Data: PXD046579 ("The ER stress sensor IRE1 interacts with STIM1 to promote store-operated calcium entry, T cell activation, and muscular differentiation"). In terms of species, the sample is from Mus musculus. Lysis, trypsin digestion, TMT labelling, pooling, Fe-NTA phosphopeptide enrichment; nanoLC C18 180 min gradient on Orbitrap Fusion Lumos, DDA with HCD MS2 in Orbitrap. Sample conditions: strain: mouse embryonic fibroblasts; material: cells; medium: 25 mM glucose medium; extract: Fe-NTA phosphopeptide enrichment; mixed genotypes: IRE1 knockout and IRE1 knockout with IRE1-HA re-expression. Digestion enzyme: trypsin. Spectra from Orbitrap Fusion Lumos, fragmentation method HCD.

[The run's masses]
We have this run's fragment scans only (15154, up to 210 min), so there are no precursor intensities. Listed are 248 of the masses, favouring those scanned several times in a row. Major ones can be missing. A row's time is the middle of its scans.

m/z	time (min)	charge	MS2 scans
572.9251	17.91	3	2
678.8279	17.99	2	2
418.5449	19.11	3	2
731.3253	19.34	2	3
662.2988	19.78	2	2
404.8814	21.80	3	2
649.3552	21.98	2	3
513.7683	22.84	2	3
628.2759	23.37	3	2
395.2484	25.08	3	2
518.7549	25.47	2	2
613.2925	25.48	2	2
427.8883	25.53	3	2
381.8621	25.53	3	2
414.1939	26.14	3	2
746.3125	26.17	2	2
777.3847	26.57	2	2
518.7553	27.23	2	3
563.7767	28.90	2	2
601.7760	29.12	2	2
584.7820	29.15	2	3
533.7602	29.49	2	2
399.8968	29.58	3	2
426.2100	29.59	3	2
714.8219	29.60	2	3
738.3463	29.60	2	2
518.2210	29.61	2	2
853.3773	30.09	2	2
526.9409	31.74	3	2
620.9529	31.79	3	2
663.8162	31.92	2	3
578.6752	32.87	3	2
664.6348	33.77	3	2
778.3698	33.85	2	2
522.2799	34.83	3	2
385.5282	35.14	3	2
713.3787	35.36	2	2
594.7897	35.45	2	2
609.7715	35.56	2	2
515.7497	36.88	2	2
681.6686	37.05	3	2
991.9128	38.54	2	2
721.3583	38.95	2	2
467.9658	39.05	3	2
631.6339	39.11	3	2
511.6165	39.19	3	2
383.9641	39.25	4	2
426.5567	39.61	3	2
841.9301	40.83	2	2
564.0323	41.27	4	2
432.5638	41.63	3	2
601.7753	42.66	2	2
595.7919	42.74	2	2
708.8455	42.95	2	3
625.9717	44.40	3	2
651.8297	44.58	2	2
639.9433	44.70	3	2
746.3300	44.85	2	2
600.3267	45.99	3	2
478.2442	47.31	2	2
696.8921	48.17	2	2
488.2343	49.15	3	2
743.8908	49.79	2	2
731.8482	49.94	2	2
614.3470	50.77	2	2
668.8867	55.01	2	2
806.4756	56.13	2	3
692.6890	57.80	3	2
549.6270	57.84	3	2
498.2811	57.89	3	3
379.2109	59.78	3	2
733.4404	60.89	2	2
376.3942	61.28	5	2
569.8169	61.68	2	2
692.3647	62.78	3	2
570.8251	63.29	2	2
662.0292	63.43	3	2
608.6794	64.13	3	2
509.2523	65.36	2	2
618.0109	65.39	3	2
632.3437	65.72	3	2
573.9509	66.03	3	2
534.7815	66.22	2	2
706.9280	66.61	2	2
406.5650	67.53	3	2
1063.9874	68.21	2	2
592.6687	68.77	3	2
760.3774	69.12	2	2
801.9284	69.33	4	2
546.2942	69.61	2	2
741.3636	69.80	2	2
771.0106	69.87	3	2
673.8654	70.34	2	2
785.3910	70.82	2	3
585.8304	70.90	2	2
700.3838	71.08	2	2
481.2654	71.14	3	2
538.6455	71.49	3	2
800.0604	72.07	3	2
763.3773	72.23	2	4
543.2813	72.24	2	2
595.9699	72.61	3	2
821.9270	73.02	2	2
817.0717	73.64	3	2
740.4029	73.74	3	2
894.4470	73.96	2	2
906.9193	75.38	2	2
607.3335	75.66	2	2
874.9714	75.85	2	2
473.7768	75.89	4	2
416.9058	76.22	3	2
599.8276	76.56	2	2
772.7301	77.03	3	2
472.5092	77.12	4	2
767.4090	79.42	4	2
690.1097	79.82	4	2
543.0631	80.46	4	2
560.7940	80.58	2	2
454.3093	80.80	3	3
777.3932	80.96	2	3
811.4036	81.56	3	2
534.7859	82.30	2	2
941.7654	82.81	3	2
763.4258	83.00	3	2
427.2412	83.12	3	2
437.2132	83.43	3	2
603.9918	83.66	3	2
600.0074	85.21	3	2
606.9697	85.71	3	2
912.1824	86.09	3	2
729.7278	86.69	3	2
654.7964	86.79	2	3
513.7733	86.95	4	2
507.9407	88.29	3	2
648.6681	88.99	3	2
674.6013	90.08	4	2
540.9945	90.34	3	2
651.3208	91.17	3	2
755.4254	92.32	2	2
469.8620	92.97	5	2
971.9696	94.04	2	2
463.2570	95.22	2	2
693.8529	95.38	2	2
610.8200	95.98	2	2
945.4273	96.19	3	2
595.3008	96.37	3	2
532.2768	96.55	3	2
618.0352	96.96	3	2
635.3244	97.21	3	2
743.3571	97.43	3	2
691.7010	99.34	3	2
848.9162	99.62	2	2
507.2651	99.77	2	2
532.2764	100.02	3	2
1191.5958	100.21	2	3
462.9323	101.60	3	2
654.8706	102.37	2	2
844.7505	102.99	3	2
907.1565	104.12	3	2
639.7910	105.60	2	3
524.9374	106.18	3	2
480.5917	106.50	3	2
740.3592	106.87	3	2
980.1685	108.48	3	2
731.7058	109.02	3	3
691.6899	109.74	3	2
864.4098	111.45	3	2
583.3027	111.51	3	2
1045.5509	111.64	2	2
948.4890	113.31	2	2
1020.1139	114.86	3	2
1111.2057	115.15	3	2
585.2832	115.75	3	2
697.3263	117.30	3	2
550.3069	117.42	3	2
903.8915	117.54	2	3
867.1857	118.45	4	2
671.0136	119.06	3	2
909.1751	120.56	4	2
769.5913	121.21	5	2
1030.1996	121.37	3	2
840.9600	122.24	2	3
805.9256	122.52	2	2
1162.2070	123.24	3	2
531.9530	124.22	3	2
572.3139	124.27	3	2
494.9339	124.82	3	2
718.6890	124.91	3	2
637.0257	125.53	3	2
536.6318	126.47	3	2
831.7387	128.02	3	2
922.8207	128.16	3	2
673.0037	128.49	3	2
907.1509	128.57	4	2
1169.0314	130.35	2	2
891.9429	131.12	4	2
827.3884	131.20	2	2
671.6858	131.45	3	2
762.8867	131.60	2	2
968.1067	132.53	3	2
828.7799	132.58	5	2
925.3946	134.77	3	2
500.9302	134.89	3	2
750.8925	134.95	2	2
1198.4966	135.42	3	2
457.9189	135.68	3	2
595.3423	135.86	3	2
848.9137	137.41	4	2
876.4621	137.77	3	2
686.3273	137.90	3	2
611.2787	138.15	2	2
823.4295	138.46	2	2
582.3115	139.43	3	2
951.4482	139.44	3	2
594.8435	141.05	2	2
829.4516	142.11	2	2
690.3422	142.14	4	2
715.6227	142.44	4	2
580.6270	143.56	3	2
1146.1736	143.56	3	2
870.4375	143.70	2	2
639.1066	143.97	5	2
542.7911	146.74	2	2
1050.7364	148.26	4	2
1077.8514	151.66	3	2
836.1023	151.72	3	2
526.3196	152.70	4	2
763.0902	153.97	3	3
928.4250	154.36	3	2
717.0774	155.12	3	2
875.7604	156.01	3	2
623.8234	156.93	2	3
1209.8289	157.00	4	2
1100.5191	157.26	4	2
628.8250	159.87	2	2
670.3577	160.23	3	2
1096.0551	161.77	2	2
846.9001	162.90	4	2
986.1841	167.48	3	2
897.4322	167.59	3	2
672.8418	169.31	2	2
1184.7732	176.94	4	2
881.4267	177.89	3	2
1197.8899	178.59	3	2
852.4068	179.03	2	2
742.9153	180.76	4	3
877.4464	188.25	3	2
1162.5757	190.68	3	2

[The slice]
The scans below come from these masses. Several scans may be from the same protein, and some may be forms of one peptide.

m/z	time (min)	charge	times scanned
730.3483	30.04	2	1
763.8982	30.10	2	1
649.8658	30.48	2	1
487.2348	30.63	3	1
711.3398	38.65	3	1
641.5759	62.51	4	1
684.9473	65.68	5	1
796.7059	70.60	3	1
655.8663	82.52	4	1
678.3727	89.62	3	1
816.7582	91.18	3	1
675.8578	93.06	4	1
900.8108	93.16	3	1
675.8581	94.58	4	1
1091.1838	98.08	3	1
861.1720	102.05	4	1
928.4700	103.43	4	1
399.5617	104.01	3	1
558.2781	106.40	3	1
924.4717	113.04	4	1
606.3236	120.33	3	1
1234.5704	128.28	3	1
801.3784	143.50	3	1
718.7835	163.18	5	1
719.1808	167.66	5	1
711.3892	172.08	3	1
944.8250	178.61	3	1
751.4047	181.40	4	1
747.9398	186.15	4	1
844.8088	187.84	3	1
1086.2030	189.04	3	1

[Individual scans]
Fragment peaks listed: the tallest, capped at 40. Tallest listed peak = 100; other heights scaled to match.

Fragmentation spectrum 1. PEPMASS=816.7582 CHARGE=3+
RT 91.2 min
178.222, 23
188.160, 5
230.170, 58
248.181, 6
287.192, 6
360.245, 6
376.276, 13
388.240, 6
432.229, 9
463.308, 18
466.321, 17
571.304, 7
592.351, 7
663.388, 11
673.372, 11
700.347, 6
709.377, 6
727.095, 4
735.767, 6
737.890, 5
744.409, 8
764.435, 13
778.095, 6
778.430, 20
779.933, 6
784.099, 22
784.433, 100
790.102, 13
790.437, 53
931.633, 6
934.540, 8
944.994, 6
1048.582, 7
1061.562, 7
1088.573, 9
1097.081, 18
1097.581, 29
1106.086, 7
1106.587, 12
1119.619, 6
Proposed peptide: [TMT6plex]-GTGGS[Phospho]ESSK[TMT6plex]ANGLTAESK[TMT6plex]
Estimated confidence: likely
Runners-up: [TMT6plex]-GTGGSES[Phospho]SK[TMT6plex]ANGLTAESK[TMT6plex] - long shot; [TMT6plex]-GTGGSESS[Phospho]K[TMT6plex]ANGLTAESK[TMT6plex] - long shot
The peaks do not settle the modification site.
Peak labels (first sequence): {"230.17": "intact tag", "287.19": "b1", "360.25": "a2", "376.28": "y1", "388.24": "b2", "463.31": "y2", "571.30": "b5-H3PO4", "592.35": "y3", "663.39": "y4", "700.35": "b6-H3PO4", "764.44": "y5", "784.10": "precursor-H3PO4^3", "934.54": "y7", "1048.58": "y8", "1119.62": "y9"}

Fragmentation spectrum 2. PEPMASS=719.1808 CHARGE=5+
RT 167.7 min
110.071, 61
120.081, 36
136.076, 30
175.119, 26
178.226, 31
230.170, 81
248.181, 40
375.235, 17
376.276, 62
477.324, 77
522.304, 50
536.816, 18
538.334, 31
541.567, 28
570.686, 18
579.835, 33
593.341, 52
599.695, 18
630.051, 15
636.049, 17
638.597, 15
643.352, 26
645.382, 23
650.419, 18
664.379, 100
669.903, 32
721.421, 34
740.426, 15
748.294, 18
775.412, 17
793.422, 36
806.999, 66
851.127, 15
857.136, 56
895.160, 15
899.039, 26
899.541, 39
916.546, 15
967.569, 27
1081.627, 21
Proposed peptide: [TMT6plex]-K[TMT6plex]EK[TMT6plex]PELAEPSHLN[Deamidated]GPS[Phospho]SDLEAAFLSR as its M+1 isotope
Estimated confidence: very likely
Peak labels: {"110.07": "immonium H", "120.08": "immonium F", "175.12": "y1", "230.17": "intact tag", "375.24": "y3", "522.30": "y4", "538.33": "b8^3", "570.69": "b9^3", "593.34": "y5", "599.70": "b10^3", "645.38": "b11^3", "650.42": "b5^2", "664.38": "y6", "721.42": "b13^3", "740.43": "b14^3", "775.41": "y7-H2O", "793.42": "y7", "807.00": "b8^2", "899.04": "b10^2", "899.54": "b10^2 M+1", "967.57": "b11^2", "1081.63": "b13^2"}

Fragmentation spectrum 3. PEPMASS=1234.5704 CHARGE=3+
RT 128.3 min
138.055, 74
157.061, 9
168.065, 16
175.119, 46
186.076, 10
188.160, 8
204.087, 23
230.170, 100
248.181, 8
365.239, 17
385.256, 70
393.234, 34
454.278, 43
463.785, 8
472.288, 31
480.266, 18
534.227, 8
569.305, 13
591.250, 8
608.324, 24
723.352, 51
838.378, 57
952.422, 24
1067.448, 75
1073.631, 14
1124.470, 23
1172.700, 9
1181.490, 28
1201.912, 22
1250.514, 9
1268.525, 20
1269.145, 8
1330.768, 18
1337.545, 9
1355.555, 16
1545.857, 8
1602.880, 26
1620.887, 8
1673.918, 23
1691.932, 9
Proposed peptide: [TMT6plex]-YSQDDNDGGSSSSGASSVAGSQGTVFK[TMT6plex]DS[Phospho]PLR
Estimated confidence: near certain
Peak labels: {"175.12": "y1", "230.17": "intact tag", "365.24": "a1", "385.26": "y3", "393.23": "b1", "454.28": "y4-H3PO4", "463.79": "y6-H3PO4^2", "480.27": "b2", "569.31": "y5-H3PO4", "608.32": "b3", "723.35": "b4", "838.38": "b5", "952.42": "b6", "1067.45": "b7", "1073.63": "y7-H3PO4", "1124.47": "b8", "1172.70": "y8-H3PO4", "1181.49": "b9", "1201.91": "precursor-H3PO4^3", "1250.51": "b10-H2O", "1268.53": "b10", "1269.15": "y25-H3PO4^2", "1330.77": "y10-H3PO4", "1337.55": "b11-H2O", "1355.56": "b11", "1545.86": "y12-H3PO4", "1602.88": "y13-H3PO4", "1673.92": "y14-H3PO4"}

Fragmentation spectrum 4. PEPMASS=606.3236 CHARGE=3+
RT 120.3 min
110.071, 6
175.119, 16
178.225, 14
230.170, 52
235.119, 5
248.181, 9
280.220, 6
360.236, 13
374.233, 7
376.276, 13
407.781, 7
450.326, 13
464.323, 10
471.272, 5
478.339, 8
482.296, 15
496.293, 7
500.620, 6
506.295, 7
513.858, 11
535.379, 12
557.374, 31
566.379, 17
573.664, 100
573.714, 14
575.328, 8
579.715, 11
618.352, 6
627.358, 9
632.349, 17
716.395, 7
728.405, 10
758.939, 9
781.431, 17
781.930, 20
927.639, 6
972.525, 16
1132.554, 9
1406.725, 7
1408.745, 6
Proposed peptide: [TMT6plex]-K[TMT6plex]C[Carbamidomethyl]PFTGNVS[Phospho]IR
Estimated confidence: near certain
Peak labels: {"175.12": "y1", "230.17": "intact tag", "374.23": "b2^2", "496.29": "b4^2", "573.66": "precursor-H3PO4^3", "575.33": "b6^2", "627.36": "y6-H3PO4", "632.35": "b7^2", "716.40": "b9-H3PO4^2", "728.41": "y7-H3PO4", "972.53": "y9-H3PO4", "1132.55": "y10-H3PO4"}

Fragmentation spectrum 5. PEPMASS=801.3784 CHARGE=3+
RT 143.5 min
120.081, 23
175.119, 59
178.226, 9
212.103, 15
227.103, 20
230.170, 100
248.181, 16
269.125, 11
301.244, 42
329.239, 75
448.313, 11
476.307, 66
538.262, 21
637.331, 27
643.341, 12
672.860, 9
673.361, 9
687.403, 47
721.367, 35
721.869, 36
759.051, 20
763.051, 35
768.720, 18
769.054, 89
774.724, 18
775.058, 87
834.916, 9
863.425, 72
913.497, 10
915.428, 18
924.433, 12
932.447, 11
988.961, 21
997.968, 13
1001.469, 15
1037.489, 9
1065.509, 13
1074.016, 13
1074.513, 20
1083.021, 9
Proposed peptide: [TMT6plex]-VFPNPESERSS[Phospho]PEVSFER
Estimated confidence: very likely
Peak labels: {"120.08": "immonium F", "175.12": "y1", "212.10": "internal PN", "227.10": "internal PE", "230.17": "intact tag", "301.24": "a1", "329.24": "b1", "448.31": "a2", "476.31": "b2", "538.26": "y4", "637.33": "y5", "643.34": "b9^2", "687.40": "b4", "721.37": "b11-H3PO4^2", "721.87": "b11-H3PO4^2 M+1", "768.72": "precursor-H3PO4^3", "863.43": "y7", "913.50": "b6", "924.43": "b14-NH3^2", "932.45": "y8-H3PO4"}

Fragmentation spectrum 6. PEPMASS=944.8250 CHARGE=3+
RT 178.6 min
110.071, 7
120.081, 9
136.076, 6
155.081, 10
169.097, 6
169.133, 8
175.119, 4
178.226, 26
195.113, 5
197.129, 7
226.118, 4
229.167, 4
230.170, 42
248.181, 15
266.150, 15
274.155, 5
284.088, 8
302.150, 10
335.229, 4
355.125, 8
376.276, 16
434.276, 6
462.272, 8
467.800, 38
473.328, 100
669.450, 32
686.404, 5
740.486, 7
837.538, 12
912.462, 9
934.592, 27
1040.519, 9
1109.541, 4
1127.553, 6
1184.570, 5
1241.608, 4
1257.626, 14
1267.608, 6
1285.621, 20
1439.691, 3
Proposed peptide: [Acetyl]-S[Phospho]DGAAEK[TMT6plex]QSGTPGFLTPPAPVPK[TMT6plex]
Estimated confidence: near certain
Peak labels: {"120.08": "immonium F", "155.08": "internal PG", "169.10": "internal PA", "169.13": "internal PV-CO", "195.11": "internal PP", "197.13": "internal PV", "230.17": "intact tag", "266.15": "internal PPA", "284.09": "b3-H3PO4", "302.15": "internal PGF", "335.23": "y4^2", "355.13": "b4-H3PO4", "376.28": "y1", "462.27": "internal PPAPV", "467.80": "y7^2", "473.33": "y2", "669.45": "y4", "686.40": "internal AEK[TMT6plex]Q", "740.49": "y5", "837.54": "y6", "912.46": "b7-H3PO4", "934.59": "y7", "1040.52": "b8-H3PO4", "1127.55": "b9-H3PO4", "1184.57": "b10-H3PO4", "1285.62": "b11-H3PO4", "1439.69": "b13-H3PO4"}

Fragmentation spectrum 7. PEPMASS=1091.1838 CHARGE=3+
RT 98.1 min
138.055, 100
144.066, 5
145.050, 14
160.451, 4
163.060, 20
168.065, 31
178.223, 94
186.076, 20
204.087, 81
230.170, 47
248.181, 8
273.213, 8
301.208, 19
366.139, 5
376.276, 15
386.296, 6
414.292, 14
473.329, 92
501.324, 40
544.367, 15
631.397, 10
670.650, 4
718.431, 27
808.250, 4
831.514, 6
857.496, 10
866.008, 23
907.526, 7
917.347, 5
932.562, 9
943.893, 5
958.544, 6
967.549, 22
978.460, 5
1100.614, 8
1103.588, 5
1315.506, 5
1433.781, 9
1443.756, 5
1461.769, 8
Proposed peptide: [TMT6plex]-ALSPN[Glycan:HexNAc2Hex7]STISSAPK[TMT6plex]
Estimated confidence: very likely
Peak labels: {"138.06": "HexNAc fragment", "144.07": "HexNAc fragment", "168.07": "HexNAc-2H2O", "186.08": "HexNAc-H2O", "204.09": "HexNAc", "230.17": "intact tag", "273.21": "a1", "301.21": "b1", "366.14": "HexHexNAc", "376.28": "y1", "386.30": "a2", "414.29": "b2", "473.33": "y2", "501.32": "b3", "544.37": "y3", "631.40": "y4", "718.43": "y5", "831.51": "y6", "866.01": "Y0^2", "932.56": "y7", "967.55": "Y1^2", "1100.61": "b9"}

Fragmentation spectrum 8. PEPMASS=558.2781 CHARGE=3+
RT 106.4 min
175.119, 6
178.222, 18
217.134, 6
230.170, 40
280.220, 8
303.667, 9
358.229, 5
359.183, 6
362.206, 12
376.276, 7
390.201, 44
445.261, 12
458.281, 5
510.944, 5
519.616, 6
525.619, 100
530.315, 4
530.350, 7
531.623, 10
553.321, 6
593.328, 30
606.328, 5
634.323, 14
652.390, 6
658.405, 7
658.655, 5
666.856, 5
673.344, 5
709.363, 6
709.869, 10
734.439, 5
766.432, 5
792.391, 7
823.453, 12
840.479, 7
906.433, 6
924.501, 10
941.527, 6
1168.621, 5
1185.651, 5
Proposed peptide: [TMT6plex]-C[Carbamidomethyl]PFTGNVS[Phospho]IRGR
Estimated confidence: near certain
Peak labels: {"175.12": "y1", "230.17": "intact tag", "362.21": "a1", "390.20": "b1", "525.62": "precursor-H3PO4^3", "593.33": "y11-H3PO4^2", "606.33": "a3", "634.32": "b3", "792.39": "b5", "840.48": "y8-H3PO4", "906.43": "b6", "941.53": "y9-H3PO4", "1185.65": "y11-H3PO4"}

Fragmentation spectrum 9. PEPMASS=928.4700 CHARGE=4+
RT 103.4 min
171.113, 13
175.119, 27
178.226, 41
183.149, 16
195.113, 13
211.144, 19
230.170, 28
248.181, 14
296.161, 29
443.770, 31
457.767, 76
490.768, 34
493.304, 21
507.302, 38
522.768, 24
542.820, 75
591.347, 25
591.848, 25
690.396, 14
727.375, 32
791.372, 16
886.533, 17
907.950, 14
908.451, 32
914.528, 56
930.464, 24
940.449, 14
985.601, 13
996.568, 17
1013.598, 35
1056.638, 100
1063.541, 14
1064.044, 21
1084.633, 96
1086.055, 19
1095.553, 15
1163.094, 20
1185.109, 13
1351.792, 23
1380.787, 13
Proposed peptide: [TMT6plex]-LRGTQEVAPPTPLTPTSHTANTS[Phospho]PRPVSGM[Oxidation]ER
Estimated confidence: toss-up
Runners-up: [TMT6plex]-LRGTQEVAPPTPLT[Phospho]PTSHTANTSPRPVSGM[Oxidation]ER - long shot; [TMT6plex]-LRGTQEVAPPTPLTPTS[Phospho]HTANTSPRPVSGM[Oxidation]ER - long shot
The peaks do not settle the modification site.
Peak labels (first sequence): {"171.11": "internal VA", "175.12": "y1", "183.15": "internal PL-CO", "195.11": "internal PP", "211.14": "internal PL", "230.17": "intact tag", "296.16": "internal PPT", "457.77": "b6^2", "490.77": "y9-CH4SO^2", "507.30": "b7^2", "522.77": "y9^2", "542.82": "b8^2", "591.35": "b9^2", "591.85": "b9^2 M+1", "690.40": "b11^2", "727.38": "y7-CH4SO", "791.37": "y7", "886.53": "a6", "914.53": "b6", "985.60": "a7", "996.57": "b7-NH3", "1013.60": "b7", "1056.64": "a8", "1084.63": "b8"}

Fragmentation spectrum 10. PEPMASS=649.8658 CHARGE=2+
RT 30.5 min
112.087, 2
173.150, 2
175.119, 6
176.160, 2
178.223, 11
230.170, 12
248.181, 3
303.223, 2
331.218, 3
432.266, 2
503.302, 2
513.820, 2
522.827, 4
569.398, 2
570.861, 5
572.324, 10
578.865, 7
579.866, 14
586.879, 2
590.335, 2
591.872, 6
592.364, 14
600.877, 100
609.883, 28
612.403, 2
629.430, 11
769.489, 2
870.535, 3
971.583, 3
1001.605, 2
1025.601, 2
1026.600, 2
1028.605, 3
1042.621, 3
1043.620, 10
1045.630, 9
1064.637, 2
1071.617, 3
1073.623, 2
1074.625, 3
Proposed peptide: [TMT6plex]-TTAS[Phospho]PK[TMT6plex]R
Estimated confidence: near certain
Peak labels: {"112.09": "immonium R-NH3", "175.12": "y1", "230.17": "intact tag", "303.22": "a1", "331.22": "b1", "432.27": "b2", "503.30": "b3", "513.82": "b6-H3PO4^2", "572.32": "b4-H3PO4", "600.88": "precursor-H3PO4^2", "612.40": "y3-NH3", "629.43": "y3", "769.49": "y5-H3PO4", "870.54": "y6-H3PO4"}

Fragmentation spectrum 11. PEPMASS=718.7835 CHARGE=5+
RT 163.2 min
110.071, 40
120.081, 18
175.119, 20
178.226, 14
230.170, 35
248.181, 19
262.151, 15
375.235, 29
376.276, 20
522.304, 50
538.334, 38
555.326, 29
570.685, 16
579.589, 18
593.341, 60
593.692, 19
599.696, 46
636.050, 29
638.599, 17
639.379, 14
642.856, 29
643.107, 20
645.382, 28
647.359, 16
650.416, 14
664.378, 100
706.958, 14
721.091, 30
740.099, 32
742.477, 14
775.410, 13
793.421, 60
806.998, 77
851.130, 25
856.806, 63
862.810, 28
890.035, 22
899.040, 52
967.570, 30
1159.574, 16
Proposed peptide: [TMT6plex]-K[TMT6plex]EK[TMT6plex]PELAEPSHLNGPSS[Phospho]DLEAAFLSR
Estimated confidence: toss-up
Runners-up: [TMT6plex]-K[TMT6plex]EK[TMT6plex]PELAEPSHLNGPS[Phospho]SDLEAAFLSR - toss-up
The peaks do not settle the modification site.
Peak labels (first sequence): {"110.07": "immonium H", "120.08": "immonium F", "175.12": "y1", "230.17": "intact tag", "262.15": "y2", "375.24": "y3", "522.30": "y4", "538.33": "b8^3", "570.69": "b9^3", "593.34": "y5", "599.70": "b10^3", "645.38": "b11^3", "650.42": "b5^2", "664.38": "y6", "706.96": "b6^2", "721.09": "b13^3", "740.10": "b14^3", "742.48": "b7^2", "775.41": "y7-H2O", "793.42": "y7", "807.00": "b8^2", "890.04": "b10-H2O^2", "899.04": "b10^2", "967.57": "b11^2"}

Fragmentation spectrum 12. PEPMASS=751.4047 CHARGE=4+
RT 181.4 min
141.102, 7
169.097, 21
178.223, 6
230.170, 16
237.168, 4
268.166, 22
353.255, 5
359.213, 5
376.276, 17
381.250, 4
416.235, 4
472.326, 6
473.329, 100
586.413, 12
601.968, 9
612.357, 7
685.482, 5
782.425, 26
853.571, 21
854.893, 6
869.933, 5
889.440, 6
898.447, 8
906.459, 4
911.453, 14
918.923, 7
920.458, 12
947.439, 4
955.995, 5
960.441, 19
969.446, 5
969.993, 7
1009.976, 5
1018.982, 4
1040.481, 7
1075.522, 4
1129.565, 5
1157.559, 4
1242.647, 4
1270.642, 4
Proposed peptide: [TMT6plex]-EGPVTS[Phospho]PPFRDSEQTVIPAVIPK[TMT6plex]
Estimated confidence: likely
Runners-up: [TMT6plex]-EGPVT[Phospho]SPPFRDSEQTVIPAVIPK[TMT6plex] - long shot; [TMT6plex]-EGPVTSPPFRDS[Phospho]EQTVIPAVIPK[TMT6plex] - long shot
The peaks do not settle the modification site.
Peak labels (first sequence): {"141.10": "internal PA-CO", "169.10": "internal PA", "230.17": "intact tag", "237.17": "y2^2", "268.17": "internal PAV", "359.21": "b1", "376.28": "y1", "381.25": "internal VIPA", "416.24": "b2", "473.33": "y2", "586.41": "y3", "612.36": "b4", "685.48": "y4", "782.43": "b6-H3PO4", "853.57": "y6", "854.89": "b13^2", "869.93": "b14-H3PO4^2", "918.92": "b14^2", "920.46": "b15-H3PO4^2", "960.44": "b15-H2O^2", "969.45": "b15^2", "969.99": "b16-H3PO4^2", "1009.98": "b16-H2O^2", "1018.98": "b16^2", "1075.52": "b17^2"}

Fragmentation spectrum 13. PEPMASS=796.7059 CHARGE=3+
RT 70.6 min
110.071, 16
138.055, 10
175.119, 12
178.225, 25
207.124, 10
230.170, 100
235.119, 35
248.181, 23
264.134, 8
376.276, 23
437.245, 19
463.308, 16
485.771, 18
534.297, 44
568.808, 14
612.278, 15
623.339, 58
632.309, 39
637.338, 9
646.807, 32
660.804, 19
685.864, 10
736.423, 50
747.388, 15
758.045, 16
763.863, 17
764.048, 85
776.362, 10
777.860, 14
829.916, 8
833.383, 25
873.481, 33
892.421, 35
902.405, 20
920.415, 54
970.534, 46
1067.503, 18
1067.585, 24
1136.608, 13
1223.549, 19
Proposed peptide: [TMT6plex]-GTEDGSGSPHS[Phospho]PPHLC[Carbamidomethyl]SK[TMT6plex]
Estimated confidence: near certain
Peak labels: {"110.07": "immonium H", "207.12": "internal PH-CO", "230.17": "intact tag", "235.12": "internal PH", "376.28": "y1", "437.25": "y5^2", "463.31": "y2", "485.77": "y6^2", "534.30": "y7^2", "568.81": "y8-H3PO4^2", "612.28": "b11-H3PO4^2", "623.34": "y3", "632.31": "b4", "637.34": "y9-H3PO4^2", "660.80": "b12-H3PO4^2", "685.86": "y10-H3PO4^2", "736.42": "y4", "764.05": "precursor-H3PO4^3", "776.36": "b6", "777.86": "b14-H3PO4^2", "829.92": "y14-H3PO4^2", "833.38": "b7", "873.48": "y5", "892.42": "a8", "902.41": "b8-H2O", "920.42": "b8", "970.53": "y6", "1067.59": "y7", "1136.61": "y8-H3PO4", "1223.55": "b11-H3PO4"}

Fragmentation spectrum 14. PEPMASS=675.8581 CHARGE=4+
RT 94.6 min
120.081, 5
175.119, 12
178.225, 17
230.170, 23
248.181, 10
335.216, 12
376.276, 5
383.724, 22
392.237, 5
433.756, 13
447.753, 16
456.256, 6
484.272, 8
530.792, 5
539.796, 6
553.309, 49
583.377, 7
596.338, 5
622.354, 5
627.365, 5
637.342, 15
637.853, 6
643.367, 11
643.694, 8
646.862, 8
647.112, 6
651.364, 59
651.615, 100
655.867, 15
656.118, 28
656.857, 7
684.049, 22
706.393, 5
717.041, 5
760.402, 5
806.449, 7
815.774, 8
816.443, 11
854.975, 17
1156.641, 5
Proposed peptide: [TMT6plex]-DRPVS[Phospho]QPSLVGSK[TMT6plex]EEPPPSR
Estimated confidence: very likely
Peak labels: {"175.12": "y1", "230.17": "intact tag", "383.72": "b5-H3PO4^2", "447.75": "b6-H3PO4^2", "456.26": "y4", "484.27": "b2-NH3", "539.80": "b8-H3PO4^2", "553.31": "y5", "596.34": "b9-H3PO4^2", "651.36": "precursor-H3PO4^4", "651.62": "precursor-H3PO4^4 M+1", "656.86": "y10^2", "706.39": "y11^2", "806.45": "y13^2", "854.98": "y14^2"}

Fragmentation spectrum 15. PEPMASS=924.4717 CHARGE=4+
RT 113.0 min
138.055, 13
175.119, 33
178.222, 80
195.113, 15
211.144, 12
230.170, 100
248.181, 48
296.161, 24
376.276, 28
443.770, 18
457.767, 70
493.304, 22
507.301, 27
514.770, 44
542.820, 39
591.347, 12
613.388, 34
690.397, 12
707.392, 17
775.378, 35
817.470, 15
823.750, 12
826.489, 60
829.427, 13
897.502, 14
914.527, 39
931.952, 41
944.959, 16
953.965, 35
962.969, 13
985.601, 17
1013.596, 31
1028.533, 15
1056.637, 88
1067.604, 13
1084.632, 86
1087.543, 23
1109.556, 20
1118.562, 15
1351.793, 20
Proposed peptide: [TMT6plex]-LRGTQEVAPPTPLTPTSHTANTS[Phospho]PRPVSGMER
Estimated confidence: likely
Runners-up: [TMT6plex]-LRGTQEVAPPTPLT[Phospho]PTSHTANTSPRPVSGMER - long shot
The peaks do not settle the modification site.
Peak labels (first sequence): {"175.12": "y1", "195.11": "internal PP", "211.14": "internal PL", "230.17": "intact tag", "296.16": "internal PPT", "457.77": "b6^2", "507.30": "b7^2", "514.77": "y9^2", "542.82": "b8^2", "591.35": "b9^2", "690.40": "b11^2", "775.38": "y7", "897.50": "b6-NH3", "914.53": "b6", "953.97": "y18-H3PO4^2", "985.60": "a7", "1013.60": "b7", "1028.53": "y9", "1056.64": "a8", "1067.60": "b8-NH3", "1084.63": "b8", "1109.56": "y21-H3PO4^2"}

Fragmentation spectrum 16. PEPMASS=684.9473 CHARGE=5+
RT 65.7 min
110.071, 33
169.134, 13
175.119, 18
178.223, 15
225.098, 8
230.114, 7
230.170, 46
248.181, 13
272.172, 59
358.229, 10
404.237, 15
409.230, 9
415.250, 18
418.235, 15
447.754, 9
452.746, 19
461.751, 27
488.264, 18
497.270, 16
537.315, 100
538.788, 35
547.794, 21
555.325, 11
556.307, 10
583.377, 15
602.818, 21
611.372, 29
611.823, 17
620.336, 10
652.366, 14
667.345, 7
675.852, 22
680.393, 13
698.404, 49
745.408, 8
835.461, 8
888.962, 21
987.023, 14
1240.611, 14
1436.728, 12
Proposed peptide: [TMT6plex]-QGPVSHSATQQPVTADK[TMT6plex]QQSHDPVS[Phospho]PR
Estimated confidence: very likely
Peak labels: {"110.07": "immonium H", "175.12": "y1", "225.10": "internal SH", "230.11": "internal TQ", "230.17": "intact tag", "272.17": "y2", "358.23": "b1", "409.23": "b6-H2O^2", "415.25": "b2", "418.24": "b6^2", "452.75": "b7-H2O^2", "461.75": "b7^2", "488.26": "b8-H2O^2", "497.27": "b8^2", "537.32": "y5-H3PO4", "538.79": "b9-H2O^2", "547.79": "b9^2", "583.38": "a4", "602.82": "b10-H2O^2", "611.37": "b4", "611.82": "b10^2", "667.35": "b11-NH3^2", "675.85": "b11^2", "680.39": "b5-H2O", "698.40": "b5", "745.41": "y11-H3PO4^2", "835.46": "b6", "888.96": "y14-H3PO4^2", "987.02": "y16-H3PO4^2"}

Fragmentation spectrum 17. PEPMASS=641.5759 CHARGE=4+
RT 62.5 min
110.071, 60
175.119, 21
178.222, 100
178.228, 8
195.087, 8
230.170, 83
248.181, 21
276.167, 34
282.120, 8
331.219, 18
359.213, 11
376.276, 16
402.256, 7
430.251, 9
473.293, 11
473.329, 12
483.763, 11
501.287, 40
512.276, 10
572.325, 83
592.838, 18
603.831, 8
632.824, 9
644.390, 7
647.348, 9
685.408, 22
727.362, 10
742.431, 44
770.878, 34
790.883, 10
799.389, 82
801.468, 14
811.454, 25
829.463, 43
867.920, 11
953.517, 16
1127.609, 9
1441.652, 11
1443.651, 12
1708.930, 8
Proposed peptide: [TMT6plex]-EAAALGSHGSC[Carbamidomethyl]SSEVEK[TMT6plex]ETR
Estimated confidence: near certain
Peak labels: {"110.07": "immonium H", "175.12": "y1", "195.09": "internal HG", "230.17": "intact tag", "276.17": "y2", "282.12": "internal GSH", "331.22": "a1", "359.21": "b1", "402.26": "a2", "430.25": "b2", "473.29": "a3", "483.76": "b8^2", "501.29": "b3", "512.28": "b9^2", "572.33": "b4", "603.83": "y8^2", "647.35": "y9^2", "685.41": "b5", "727.36": "y10^2", "742.43": "b6", "770.88": "y11^2", "790.88": "y12-NH3^2", "799.39": "y12^2", "801.47": "a7", "811.45": "b7-H2O", "829.46": "b7", "867.92": "y13^2"}

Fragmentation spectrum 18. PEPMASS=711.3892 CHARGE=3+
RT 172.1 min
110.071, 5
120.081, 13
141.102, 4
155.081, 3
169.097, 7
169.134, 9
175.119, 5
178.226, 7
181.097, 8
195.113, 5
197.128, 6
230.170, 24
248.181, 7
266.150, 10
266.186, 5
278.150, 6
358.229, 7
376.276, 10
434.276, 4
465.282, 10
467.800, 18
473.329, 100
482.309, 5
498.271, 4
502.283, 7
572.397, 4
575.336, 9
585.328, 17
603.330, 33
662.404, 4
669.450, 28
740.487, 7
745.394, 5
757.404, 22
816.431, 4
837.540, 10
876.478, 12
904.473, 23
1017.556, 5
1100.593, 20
Against scan 6, the neutral mass is about 700.31 Da lighter. The peaks in common include that scan's y1, y2, y4, y5, y6 and y7^2.
Proposed peptide: [TMT6plex]-QSGTPGFLT[Phospho]PPAPVPK[TMT6plex]
Estimated confidence: near certain
Peak labels: {"120.08": "immonium F", "141.10": "internal PA-CO", "155.08": "internal PG", "169.10": "internal PA", "169.13": "internal PV-CO", "195.11": "internal PP", "197.13": "internal PV", "230.17": "intact tag", "266.15": "internal PPA", "358.23": "b1", "376.28": "y1", "467.80": "y7^2", "473.33": "y2", "502.28": "b3", "572.40": "y3", "575.34": "a4", "603.33": "b4", "669.45": "y4", "740.49": "y5", "757.40": "b6", "837.54": "y6", "876.48": "a7", "904.47": "b7", "1017.56": "b8", "1100.59": "b9-H3PO4"}

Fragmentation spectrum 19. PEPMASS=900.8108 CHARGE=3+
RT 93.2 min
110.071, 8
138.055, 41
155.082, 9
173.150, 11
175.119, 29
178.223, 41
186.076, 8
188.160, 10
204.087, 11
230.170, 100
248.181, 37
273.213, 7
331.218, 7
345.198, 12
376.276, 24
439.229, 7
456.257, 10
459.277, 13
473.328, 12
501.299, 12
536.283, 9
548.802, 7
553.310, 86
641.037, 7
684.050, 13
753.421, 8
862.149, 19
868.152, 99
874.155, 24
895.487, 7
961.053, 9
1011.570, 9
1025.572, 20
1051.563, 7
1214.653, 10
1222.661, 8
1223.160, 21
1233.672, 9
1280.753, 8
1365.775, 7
Same neutral mass as scan 14, at another charge. A modification may sit on another residue here, which would move the fragments between the two sites. The peaks in common include that scan's y1, y4 and y5.
Proposed peptide: [TMT6plex]-DRPVSQPSLVGS[Phospho]K[TMT6plex]EEPPPSR
Estimated confidence: very likely
Peak labels: {"175.12": "y1", "230.17": "intact tag", "345.20": "b1", "439.23": "y4-NH3", "456.26": "y4", "501.30": "b2", "536.28": "y5-NH3", "548.80": "b8^2", "553.31": "y5", "868.15": "precursor-H3PO4^3", "895.49": "b6-NH3", "961.05": "b14-H3PO4^2", "1025.57": "b15-H3PO4^2", "1365.78": "b11"}

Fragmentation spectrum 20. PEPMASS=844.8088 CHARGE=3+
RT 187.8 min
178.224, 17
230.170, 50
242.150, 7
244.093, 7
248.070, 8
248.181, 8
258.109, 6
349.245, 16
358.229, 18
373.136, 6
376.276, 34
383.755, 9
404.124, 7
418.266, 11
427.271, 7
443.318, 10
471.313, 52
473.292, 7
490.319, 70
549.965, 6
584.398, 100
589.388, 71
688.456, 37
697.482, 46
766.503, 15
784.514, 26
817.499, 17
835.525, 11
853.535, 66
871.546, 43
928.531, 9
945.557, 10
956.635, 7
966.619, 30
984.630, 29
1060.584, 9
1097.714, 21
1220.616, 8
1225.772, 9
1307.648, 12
Proposed peptide: [TMT6plex]-GAIILSSLLQSC[Carbamidomethyl]DQEVVNK[TMT6plex]
Estimated confidence: near certain
Peak labels: {"230.17": "intact tag", "242.15": "internal LQ", "244.09": "internal DQ", "248.07": "internal SC[Carbamidomethyl]", "258.11": "internal QE", "358.23": "b2", "373.14": "internal DQE", "376.28": "y1", "404.12": "internal C[Carbamidomethyl]DQ", "443.32": "a3", "471.31": "b3", "473.29": "y2-NH3", "490.32": "y2", "584.40": "b4", "589.39": "y3", "688.46": "y4", "697.48": "b5", "766.50": "b6-H2O", "784.51": "b6", "817.50": "y5", "853.54": "b7-H2O", "871.55": "b7", "928.53": "y6-NH3", "945.56": "y6", "956.64": "a8", "966.62": "b8-H2O", "984.63": "b8", "1060.58": "y7", "1097.71": "b9", "1220.62": "y8", "1225.77": "b10", "1307.65": "y9"}

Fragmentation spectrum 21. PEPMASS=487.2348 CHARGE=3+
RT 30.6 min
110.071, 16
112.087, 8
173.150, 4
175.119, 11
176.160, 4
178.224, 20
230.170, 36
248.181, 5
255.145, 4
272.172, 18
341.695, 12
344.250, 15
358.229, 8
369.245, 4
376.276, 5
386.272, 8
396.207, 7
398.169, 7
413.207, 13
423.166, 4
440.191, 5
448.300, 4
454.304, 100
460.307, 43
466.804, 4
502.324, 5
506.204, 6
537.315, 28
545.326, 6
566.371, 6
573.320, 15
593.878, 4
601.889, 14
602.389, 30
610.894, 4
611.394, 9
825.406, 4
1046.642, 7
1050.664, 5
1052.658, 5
Compared with scan 16, the neutral mass is about 1961.02 Da lighter. Recurring here: scan 16's b1, y1 and y2.
Proposed peptide: [TMT6plex]-QQSHDPVS[Phospho]PR
Estimated confidence: near certain
Peak labels: {"110.07": "immonium H", "112.09": "immonium R-NH3", "175.12": "y1", "230.17": "intact tag", "255.15": "y2-NH3", "272.17": "y2", "358.23": "b1", "413.21": "b5^2", "537.32": "y5-H3PO4", "545.33": "a3", "573.32": "b3", "825.41": "b5"}

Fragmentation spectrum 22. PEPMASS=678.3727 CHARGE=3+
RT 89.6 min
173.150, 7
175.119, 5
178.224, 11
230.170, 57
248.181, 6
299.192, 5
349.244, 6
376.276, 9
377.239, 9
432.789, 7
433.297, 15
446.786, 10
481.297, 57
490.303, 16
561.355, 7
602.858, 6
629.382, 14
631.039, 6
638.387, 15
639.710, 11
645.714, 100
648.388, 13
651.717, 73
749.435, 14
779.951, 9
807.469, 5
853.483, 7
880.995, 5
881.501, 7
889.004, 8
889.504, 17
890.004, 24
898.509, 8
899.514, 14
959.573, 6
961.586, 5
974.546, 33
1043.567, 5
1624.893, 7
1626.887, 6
Proposed peptide: [TMT6plex]-FTGK[TMT6plex]S[Phospho]PQTSQGK[TMT6plex]
Estimated confidence: near certain
Peak labels: {"230.17": "intact tag", "349.24": "a1", "376.28": "y1", "377.24": "b1", "433.30": "y2", "446.79": "b4^2", "481.30": "b5-H3PO4^2", "561.36": "y3", "645.71": "precursor-H3PO4^3", "648.39": "y4", "749.44": "y5", "779.95": "y11-H3PO4^2", "961.59": "b5-H3PO4", "974.55": "y7", "1043.57": "y8-H3PO4"}

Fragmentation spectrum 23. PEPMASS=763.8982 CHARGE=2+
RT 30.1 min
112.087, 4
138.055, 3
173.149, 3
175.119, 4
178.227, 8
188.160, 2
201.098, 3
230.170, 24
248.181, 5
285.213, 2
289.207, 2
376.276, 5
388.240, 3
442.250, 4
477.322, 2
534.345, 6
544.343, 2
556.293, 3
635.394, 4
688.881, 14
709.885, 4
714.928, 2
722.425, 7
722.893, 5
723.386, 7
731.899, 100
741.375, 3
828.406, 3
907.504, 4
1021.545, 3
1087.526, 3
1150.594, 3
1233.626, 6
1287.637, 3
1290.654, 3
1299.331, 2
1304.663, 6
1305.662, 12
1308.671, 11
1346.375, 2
Proposed peptide: [TMT6plex]-M[Oxidation]ENGQSTGTK[TMT6plex]
Estimated confidence: very likely
Peak labels: {"230.17": "intact tag", "376.28": "y1", "442.25": "b2-CH4SO", "477.32": "y2", "534.35": "y3", "556.29": "b3-CH4SO", "635.39": "y4", "722.43": "y5", "731.90": "precursor-CH4SO^2", "741.38": "b5-CH4SO", "828.41": "b6-CH4SO", "907.50": "y7", "1021.55": "y8", "1087.53": "b9-CH4SO", "1150.59": "y9"}

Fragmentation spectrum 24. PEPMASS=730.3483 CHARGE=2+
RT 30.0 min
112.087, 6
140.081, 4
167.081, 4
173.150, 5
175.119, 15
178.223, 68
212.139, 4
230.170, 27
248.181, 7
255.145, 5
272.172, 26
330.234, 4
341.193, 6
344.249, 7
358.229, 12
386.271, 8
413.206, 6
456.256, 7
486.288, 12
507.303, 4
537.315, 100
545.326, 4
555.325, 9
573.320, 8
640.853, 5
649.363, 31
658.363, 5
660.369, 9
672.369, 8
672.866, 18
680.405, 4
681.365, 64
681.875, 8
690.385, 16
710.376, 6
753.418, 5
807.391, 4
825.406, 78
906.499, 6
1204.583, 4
Same neutral mass as scan 21, at another charge. Recurring here: that scan's b1, b3, b5, b5^2, y1 and y2.
Proposed peptide: [TMT6plex]-QQSHDPVS[Phospho]PR
Estimated confidence: near certain
Peak labels: {"112.09": "immonium R-NH3", "175.12": "y1", "230.17": "intact tag", "255.15": "y2-NH3", "272.17": "y2", "330.23": "a1", "341.19": "y3-H3PO4", "358.23": "b1", "413.21": "b5^2", "486.29": "b2", "537.32": "y5-H3PO4", "545.33": "a3", "573.32": "b3", "681.37": "precursor-H3PO4^2", "710.38": "b4", "807.39": "b5-H2O", "825.41": "b5"}

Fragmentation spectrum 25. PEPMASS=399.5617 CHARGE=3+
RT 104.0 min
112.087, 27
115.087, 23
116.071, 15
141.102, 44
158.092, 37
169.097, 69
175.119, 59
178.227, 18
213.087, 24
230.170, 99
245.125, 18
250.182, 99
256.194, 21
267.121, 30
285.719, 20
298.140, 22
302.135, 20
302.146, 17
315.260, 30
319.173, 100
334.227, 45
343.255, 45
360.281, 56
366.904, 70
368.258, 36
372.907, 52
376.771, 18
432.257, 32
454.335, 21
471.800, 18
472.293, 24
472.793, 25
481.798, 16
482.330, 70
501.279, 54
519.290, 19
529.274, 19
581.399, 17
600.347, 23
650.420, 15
Proposed peptide: [TMT6plex]-LRVS[Phospho]LGSR
Estimated confidence: near certain
Peak labels: {"112.09": "immonium R-NH3", "158.09": "y1-NH3", "175.12": "y1", "230.17": "intact tag", "245.13": "y2-NH3", "250.18": "b2^2", "302.15": "y3-NH3", "315.26": "a1", "319.17": "y3", "334.23": "b4-H3PO4^2", "343.26": "b1", "366.90": "precursor-H3PO4^3", "432.26": "y4", "482.33": "b2-NH3", "501.28": "y5-H3PO4", "581.40": "b3-NH3", "600.35": "y6-H3PO4"}

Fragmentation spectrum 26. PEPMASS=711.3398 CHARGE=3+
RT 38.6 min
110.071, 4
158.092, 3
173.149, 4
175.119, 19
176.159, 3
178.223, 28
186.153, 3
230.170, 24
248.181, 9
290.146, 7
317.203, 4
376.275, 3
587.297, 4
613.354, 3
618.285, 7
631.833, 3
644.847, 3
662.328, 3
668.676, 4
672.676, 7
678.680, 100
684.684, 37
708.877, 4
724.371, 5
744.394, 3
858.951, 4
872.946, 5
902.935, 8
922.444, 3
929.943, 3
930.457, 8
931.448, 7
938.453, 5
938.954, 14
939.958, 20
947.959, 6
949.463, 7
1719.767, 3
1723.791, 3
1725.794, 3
Proposed peptide: [TMT6plex]-SGSGS[Phospho]GGASAK[TMT6plex]EAQEDR
Estimated confidence: toss-up
Runners-up: [TMT6plex]-SGS[Phospho]GSGGASAK[TMT6plex]EAQEDR - toss-up
The peaks do not settle the modification site.
Peak labels (first sequence): {"158.09": "y1-NH3", "175.12": "y1", "230.17": "intact tag", "290.15": "y2", "317.20": "b1", "587.30": "b5-H3PO4", "618.29": "y5", "631.83": "y9^2", "678.68": "precursor-H3PO4^3", "708.88": "b12-H3PO4^2", "724.37": "y12^2", "744.39": "b13-H3PO4^2", "872.95": "b15-H3PO4^2", "930.46": "b10-H3PO4"}

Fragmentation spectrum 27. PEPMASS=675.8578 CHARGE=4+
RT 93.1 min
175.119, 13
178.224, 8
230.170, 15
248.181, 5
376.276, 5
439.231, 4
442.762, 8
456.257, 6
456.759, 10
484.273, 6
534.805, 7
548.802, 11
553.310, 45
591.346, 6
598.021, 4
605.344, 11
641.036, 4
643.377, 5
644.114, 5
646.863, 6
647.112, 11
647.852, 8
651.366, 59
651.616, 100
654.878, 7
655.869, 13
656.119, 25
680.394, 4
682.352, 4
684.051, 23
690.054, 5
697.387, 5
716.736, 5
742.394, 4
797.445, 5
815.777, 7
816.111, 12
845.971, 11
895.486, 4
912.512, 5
Same precursor as scan 14, but 2 min earlier. A modification may sit on another residue here, which would move the fragments between the two sites. Shared peaks include scan 14's y1, y4 and y5.
Proposed peptide: [TMT6plex]-DRPVSQPSLVGS[Phospho]K[TMT6plex]EEPPPSR
Estimated confidence: very likely
Peak labels: {"175.12": "y1", "230.17": "intact tag", "439.23": "y4-NH3", "456.26": "y4", "456.76": "b6^2", "484.27": "b2-NH3", "548.80": "b8^2", "553.31": "y5", "605.34": "b9^2", "647.85": "y10-H3PO4^2", "651.37": "precursor-H3PO4^4", "651.62": "precursor-H3PO4^4 M+1", "654.88": "b10^2", "680.39": "b4-NH3", "682.35": "y6", "697.39": "y11-H3PO4^2", "797.45": "y13-H3PO4^2", "845.97": "y14-H3PO4^2", "895.49": "b6-NH3", "912.51": "b6"}

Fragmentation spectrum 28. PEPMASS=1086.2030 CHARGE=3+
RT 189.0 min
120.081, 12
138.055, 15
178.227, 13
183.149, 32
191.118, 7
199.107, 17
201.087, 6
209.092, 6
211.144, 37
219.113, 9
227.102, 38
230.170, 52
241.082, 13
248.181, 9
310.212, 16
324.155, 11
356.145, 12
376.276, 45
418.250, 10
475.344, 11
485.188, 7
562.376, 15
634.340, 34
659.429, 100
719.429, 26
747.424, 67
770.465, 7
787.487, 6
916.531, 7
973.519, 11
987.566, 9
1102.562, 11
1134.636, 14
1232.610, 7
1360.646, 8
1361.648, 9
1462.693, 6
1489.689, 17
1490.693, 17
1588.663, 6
Proposed peptide: [TMT6plex]-STFS[Phospho]LPEEEEEPEPLVFAEQPSVK[TMT6plex]
Estimated confidence: near certain
Peak labels: {"120.08": "immonium F", "183.15": "internal LP-CO", "191.12": "internal FA-CO", "199.11": "internal PE-CO", "201.09": "internal AE", "209.09": "internal PE-H2O", "211.14": "internal LP", "219.11": "internal FA", "227.10": "internal PE", "230.17": "intact tag", "310.21": "internal PLV", "324.16": "internal PEP", "356.15": "internal PEE", "376.28": "y1", "418.25": "b2", "475.34": "y2", "485.19": "internal PEEE", "562.38": "y3", "634.34": "b4-H3PO4", "659.43": "y4", "747.42": "b5-H3PO4", "770.47": "y5-NH3", "787.49": "y5", "916.53": "y6", "973.52": "b7-H3PO4", "987.57": "y7", "1102.56": "b8-H3PO4", "1134.64": "y8", "1360.65": "b10-H3PO4", "1361.65": "b10-H3PO4 M+1", "1489.69": "b11-H3PO4", "1490.69": "b11-H3PO4 M+1"}

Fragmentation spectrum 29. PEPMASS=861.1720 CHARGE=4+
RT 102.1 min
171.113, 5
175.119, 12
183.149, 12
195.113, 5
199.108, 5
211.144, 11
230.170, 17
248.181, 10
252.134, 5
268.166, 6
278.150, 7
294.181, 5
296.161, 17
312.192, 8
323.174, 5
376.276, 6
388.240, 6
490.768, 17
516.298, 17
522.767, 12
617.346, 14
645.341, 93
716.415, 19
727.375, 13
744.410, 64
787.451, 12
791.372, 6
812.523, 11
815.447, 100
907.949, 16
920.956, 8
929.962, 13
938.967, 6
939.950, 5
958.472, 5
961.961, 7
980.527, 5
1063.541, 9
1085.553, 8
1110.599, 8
Proposed peptide: [TMT6plex]-GTQEVAPPTPLTPTSHTANTS[Phospho]PRPVSGM[Oxidation]ER
Estimated confidence: toss-up
Runners-up: [TMT6plex]-GTQEVAPPTPLTPTS[Phospho]HTANTSPRPVSGM[Oxidation]ER - long shot; [TMT6plex]-GTQEVAPPTPLTPT[Phospho]SHTANTSPRPVSGM[Oxidation]ER - long shot; [TMT6plex]-GTQEVAPPTPLTPTSHT[Phospho]ANTSPRPVSGM[Oxidation]ER - long shot
The peaks do not settle the modification site.
Peak labels (first sequence): {"171.11": "internal VA", "175.12": "y1", "183.15": "internal PL-CO", "195.11": "internal PP", "199.11": "internal PT", "211.14": "internal PL", "230.17": "intact tag", "268.17": "internal VAP", "278.15": "internal PPT-H2O", "294.18": "internal TPL-H2O", "296.16": "internal PPT", "312.19": "internal TPL", "388.24": "b2", "490.77": "y9-CH4SO^2", "516.30": "b3", "522.77": "y9^2", "617.35": "a4", "645.34": "b4", "716.42": "a5", "727.38": "y7-CH4SO", "744.41": "b5", "787.45": "a6", "791.37": "y7", "815.45": "b6", "961.96": "y18-H3PO4^2", "980.53": "y9-CH4SO", "1110.60": "b9"}

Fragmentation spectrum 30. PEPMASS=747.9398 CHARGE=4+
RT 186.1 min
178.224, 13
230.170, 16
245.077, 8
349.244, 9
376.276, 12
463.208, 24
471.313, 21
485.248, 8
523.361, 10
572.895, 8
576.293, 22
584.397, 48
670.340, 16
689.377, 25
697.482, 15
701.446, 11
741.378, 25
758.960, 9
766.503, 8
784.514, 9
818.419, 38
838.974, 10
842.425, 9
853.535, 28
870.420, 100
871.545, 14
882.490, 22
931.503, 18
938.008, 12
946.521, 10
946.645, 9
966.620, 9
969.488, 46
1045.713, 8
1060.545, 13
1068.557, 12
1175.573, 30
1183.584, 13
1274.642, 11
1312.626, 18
Against scan 20, this peptide measures about 456.33 Da heavier. Shared peaks include that scan's b3, b4, b5, b6, b7 and y1. Shifted by that mass: scan 20's y2 to 946.65 (y4 here), y3 to 1045.71 (y5 here).
Proposed peptide: [TMT6plex]-GAIILSSLLQSC[Carbamidomethyl]DQEVVNK[TMT6plex]VK[TMT6plex]
Estimated confidence: near certain
Peak labels: {"230.17": "intact tag", "349.24": "y5^3", "376.28": "y1", "471.31": "b3", "523.36": "y5^2", "572.90": "y6^2", "584.40": "b4", "697.48": "b5", "701.45": "y8^2", "758.96": "y9^2", "766.50": "b6-H2O", "784.51": "b6", "838.97": "y10^2", "853.54": "b7-H2O", "871.55": "b7", "882.49": "y11^2", "938.01": "y12-NH3^2", "946.52": "y12^2", "946.65": "y4", "966.62": "b8-H2O", "1045.71": "y5"}
Looks chimeric with: [TMT6plex]-YYGGAEVVDEIELLC[Carbamidomethyl]QR, charge 3, m/z 748.38; its peaks: y3 463.21, y4 576.29, b4 670.34, y5 689.38, b5 741.38, y6 818.42, b6 870.42, y7 931.50, b7 969.49, y8 1060.55, b8 1068.56, y9 1175.57, b9 1183.58, y10 1274.64, b10 1312.63

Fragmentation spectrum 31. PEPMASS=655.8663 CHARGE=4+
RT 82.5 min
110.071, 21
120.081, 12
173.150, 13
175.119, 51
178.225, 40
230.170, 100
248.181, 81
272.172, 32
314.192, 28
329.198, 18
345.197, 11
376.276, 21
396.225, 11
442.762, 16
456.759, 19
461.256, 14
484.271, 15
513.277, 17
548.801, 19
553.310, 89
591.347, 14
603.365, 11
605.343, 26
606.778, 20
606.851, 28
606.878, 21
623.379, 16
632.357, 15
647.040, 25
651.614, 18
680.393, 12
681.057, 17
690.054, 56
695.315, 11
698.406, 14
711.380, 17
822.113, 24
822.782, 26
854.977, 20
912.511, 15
Against scan 27, this peptide measures about 79.97 Da lighter. Recurring here: that scan's b6, b6^2, b8^2, b9^2, y1 and y5.
Proposed peptide: [TMT6plex]-DRPVSQPSLVGSK[TMT6plex]EEPPPSR
Estimated confidence: very likely
Peak labels: {"175.12": "y1", "230.17": "intact tag", "345.20": "b1", "456.76": "b6^2", "484.27": "b2-NH3", "548.80": "b8^2", "553.31": "y5", "605.34": "b9^2", "647.04": "b14^3", "651.61": "precursor-NH3^4", "680.39": "b4-NH3", "690.05": "b15^3", "854.98": "y14^2", "912.51": "b6"}

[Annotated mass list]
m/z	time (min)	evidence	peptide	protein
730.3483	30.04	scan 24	[TMT6plex]-QQSHDPVS[Phospho]PR	Wac
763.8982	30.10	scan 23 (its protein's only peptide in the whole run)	[TMT6plex]-M[Oxidation]ENGQSTGTK[TMT6plex]	Puf60 (rests on one peptide)
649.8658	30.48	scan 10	[TMT6plex]-TTAS[Phospho]PK[TMT6plex]R	Zfpm2
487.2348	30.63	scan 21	[TMT6plex]-QQSHDPVS[Phospho]PR	Wac
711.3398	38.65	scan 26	[TMT6plex]-SGSGS[Phospho]GGASAK[TMT6plex]EAQEDR (site uncertain)	Wnk1
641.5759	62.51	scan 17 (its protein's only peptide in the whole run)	[TMT6plex]-EAAALGSHGSC[Carbamidomethyl]SSEVEK[TMT6plex]ETR	Atp6v1g1 (rests on one peptide)
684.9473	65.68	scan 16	[TMT6plex]-QGPVSHSATQQPVTADK[TMT6plex]QQSHDPVS[Phospho]PR	Wac
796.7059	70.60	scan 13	[TMT6plex]-GTEDGSGSPHS[Phospho]PPHLC[Carbamidomethyl]SK[TMT6plex]	Wnk1
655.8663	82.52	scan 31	[TMT6plex]-DRPVSQPSLVGSK[TMT6plex]EEPPPSR	Wnk1
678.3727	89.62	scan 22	[TMT6plex]-FTGK[TMT6plex]S[Phospho]PQTSQGK[TMT6plex]	Pum3
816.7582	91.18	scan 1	[TMT6plex]-GTGGS[Phospho]ESSK[TMT6plex]ANGLTAESK[TMT6plex] (site uncertain)	Sun2
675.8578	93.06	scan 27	[TMT6plex]-DRPVSQPSLVGS[Phospho]K[TMT6plex]EEPPPSR	Wnk1
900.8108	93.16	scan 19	[TMT6plex]-DRPVSQPSLVGS[Phospho]K[TMT6plex]EEPPPSR	Wnk1
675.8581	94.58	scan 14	[TMT6plex]-DRPVS[Phospho]QPSLVGSK[TMT6plex]EEPPPSR	Wnk1
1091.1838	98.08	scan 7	[TMT6plex]-ALSPN[Glycan:HexNAc2Hex7]STISSAPK[TMT6plex]	Sun2
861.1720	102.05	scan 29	[TMT6plex]-GTQEVAPPTPLTPTSHTANTS[Phospho]PRPVSGM[Oxidation]ER (uncertain)	Csnk1d, if the peptide is right
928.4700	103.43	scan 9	[TMT6plex]-LRGTQEVAPPTPLTPTSHTANTS[Phospho]PRPVSGM[Oxidation]ER (uncertain)	Csnk1d, if the peptide is right
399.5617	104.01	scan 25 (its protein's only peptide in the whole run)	[TMT6plex]-LRVS[Phospho]LGSR	Tubgcp3 (rests on one peptide)
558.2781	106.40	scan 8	[TMT6plex]-C[Carbamidomethyl]PFTGNVS[Phospho]IRGR	Rps11
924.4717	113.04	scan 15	[TMT6plex]-LRGTQEVAPPTPLTPTSHTANTS[Phospho]PRPVSGMER (site uncertain)	Csnk1d
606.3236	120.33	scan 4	[TMT6plex]-K[TMT6plex]C[Carbamidomethyl]PFTGNVS[Phospho]IR	Rps11
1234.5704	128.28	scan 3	[TMT6plex]-YSQDDNDGGSSSSGASSVAGSQGTVFK[TMT6plex]DS[Phospho]PLR	Sun2
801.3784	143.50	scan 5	[TMT6plex]-VFPNPESERSS[Phospho]PEVSFER	Zfpm2
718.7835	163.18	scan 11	[TMT6plex]-K[TMT6plex]EK[TMT6plex]PELAEPSHLNGPSS[Phospho]DLEAAFLSR (site uncertain)	Wnk1
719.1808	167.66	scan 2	[TMT6plex]-K[TMT6plex]EK[TMT6plex]PELAEPSHLN[Deamidated]GPS[Phospho]SDLEAAFLSR as its M+1 isotope	Wnk1
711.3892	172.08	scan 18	[TMT6plex]-QSGTPGFLT[Phospho]PPAPVPK[TMT6plex]	Wnk1
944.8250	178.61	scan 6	[Acetyl]-S[Phospho]DGAAEK[TMT6plex]QSGTPGFLTPPAPVPK[TMT6plex]	Wnk1
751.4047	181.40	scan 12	[TMT6plex]-EGPVTS[Phospho]PPFRDSEQTVIPAVIPK[TMT6plex] (site uncertain)	Wnk1
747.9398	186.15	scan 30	[TMT6plex]-GAIILSSLLQSC[Carbamidomethyl]DQEVVNK[TMT6plex]VK[TMT6plex]	Pum3
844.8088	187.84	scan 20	[TMT6plex]-GAIILSSLLQSC[Carbamidomethyl]DQEVVNK[TMT6plex]	Pum3
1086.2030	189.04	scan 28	[TMT6plex]-STFS[Phospho]LPEEEEEPEPLVFAEQPSVK[TMT6plex]	Traf7

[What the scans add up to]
- Scans 1, 3 and 7: 3 peptides of SUN domain-containing protein 2 (Sun2, Q8BJS4). These scans cover residues 11-42, 116-133 and 646-658 of its 731 residues.
- Scans 2, 6, 11, 12, 13, 14, 18, 19, 26, 27 and 31: 7 peptides of Serine/threonine-protein kinase WNK1 (Wnk1, P83741). These scans cover residues 2-24, 161-197 and 1968-2034 of its 2377 residues.
- Scans 4 and 8: 2 peptides of Small ribosomal subunit protein uS17 (Rps11, P62281). These scans cover residues 59-71 of its 158 residues.
- Scans 5 and 10: 2 peptides of Zinc finger protein ZFPM2 (Zfpm2, Q8CCH7). These scans cover residues 843-849 and 894-911 of its 1151 residues.
- Scans 16, 21 and 24: 2 peptides of WW domain-containing adapter protein with coiled-coil (Wac, Q924H7). These scans cover residues 487-513 of its 646 residues.
- Scans 20, 22 and 30: 3 peptides of Pumilio homolog 3 (Pum3, Q8BKS9). These scans cover residues 9-20 and 598-618 of its 647 residues.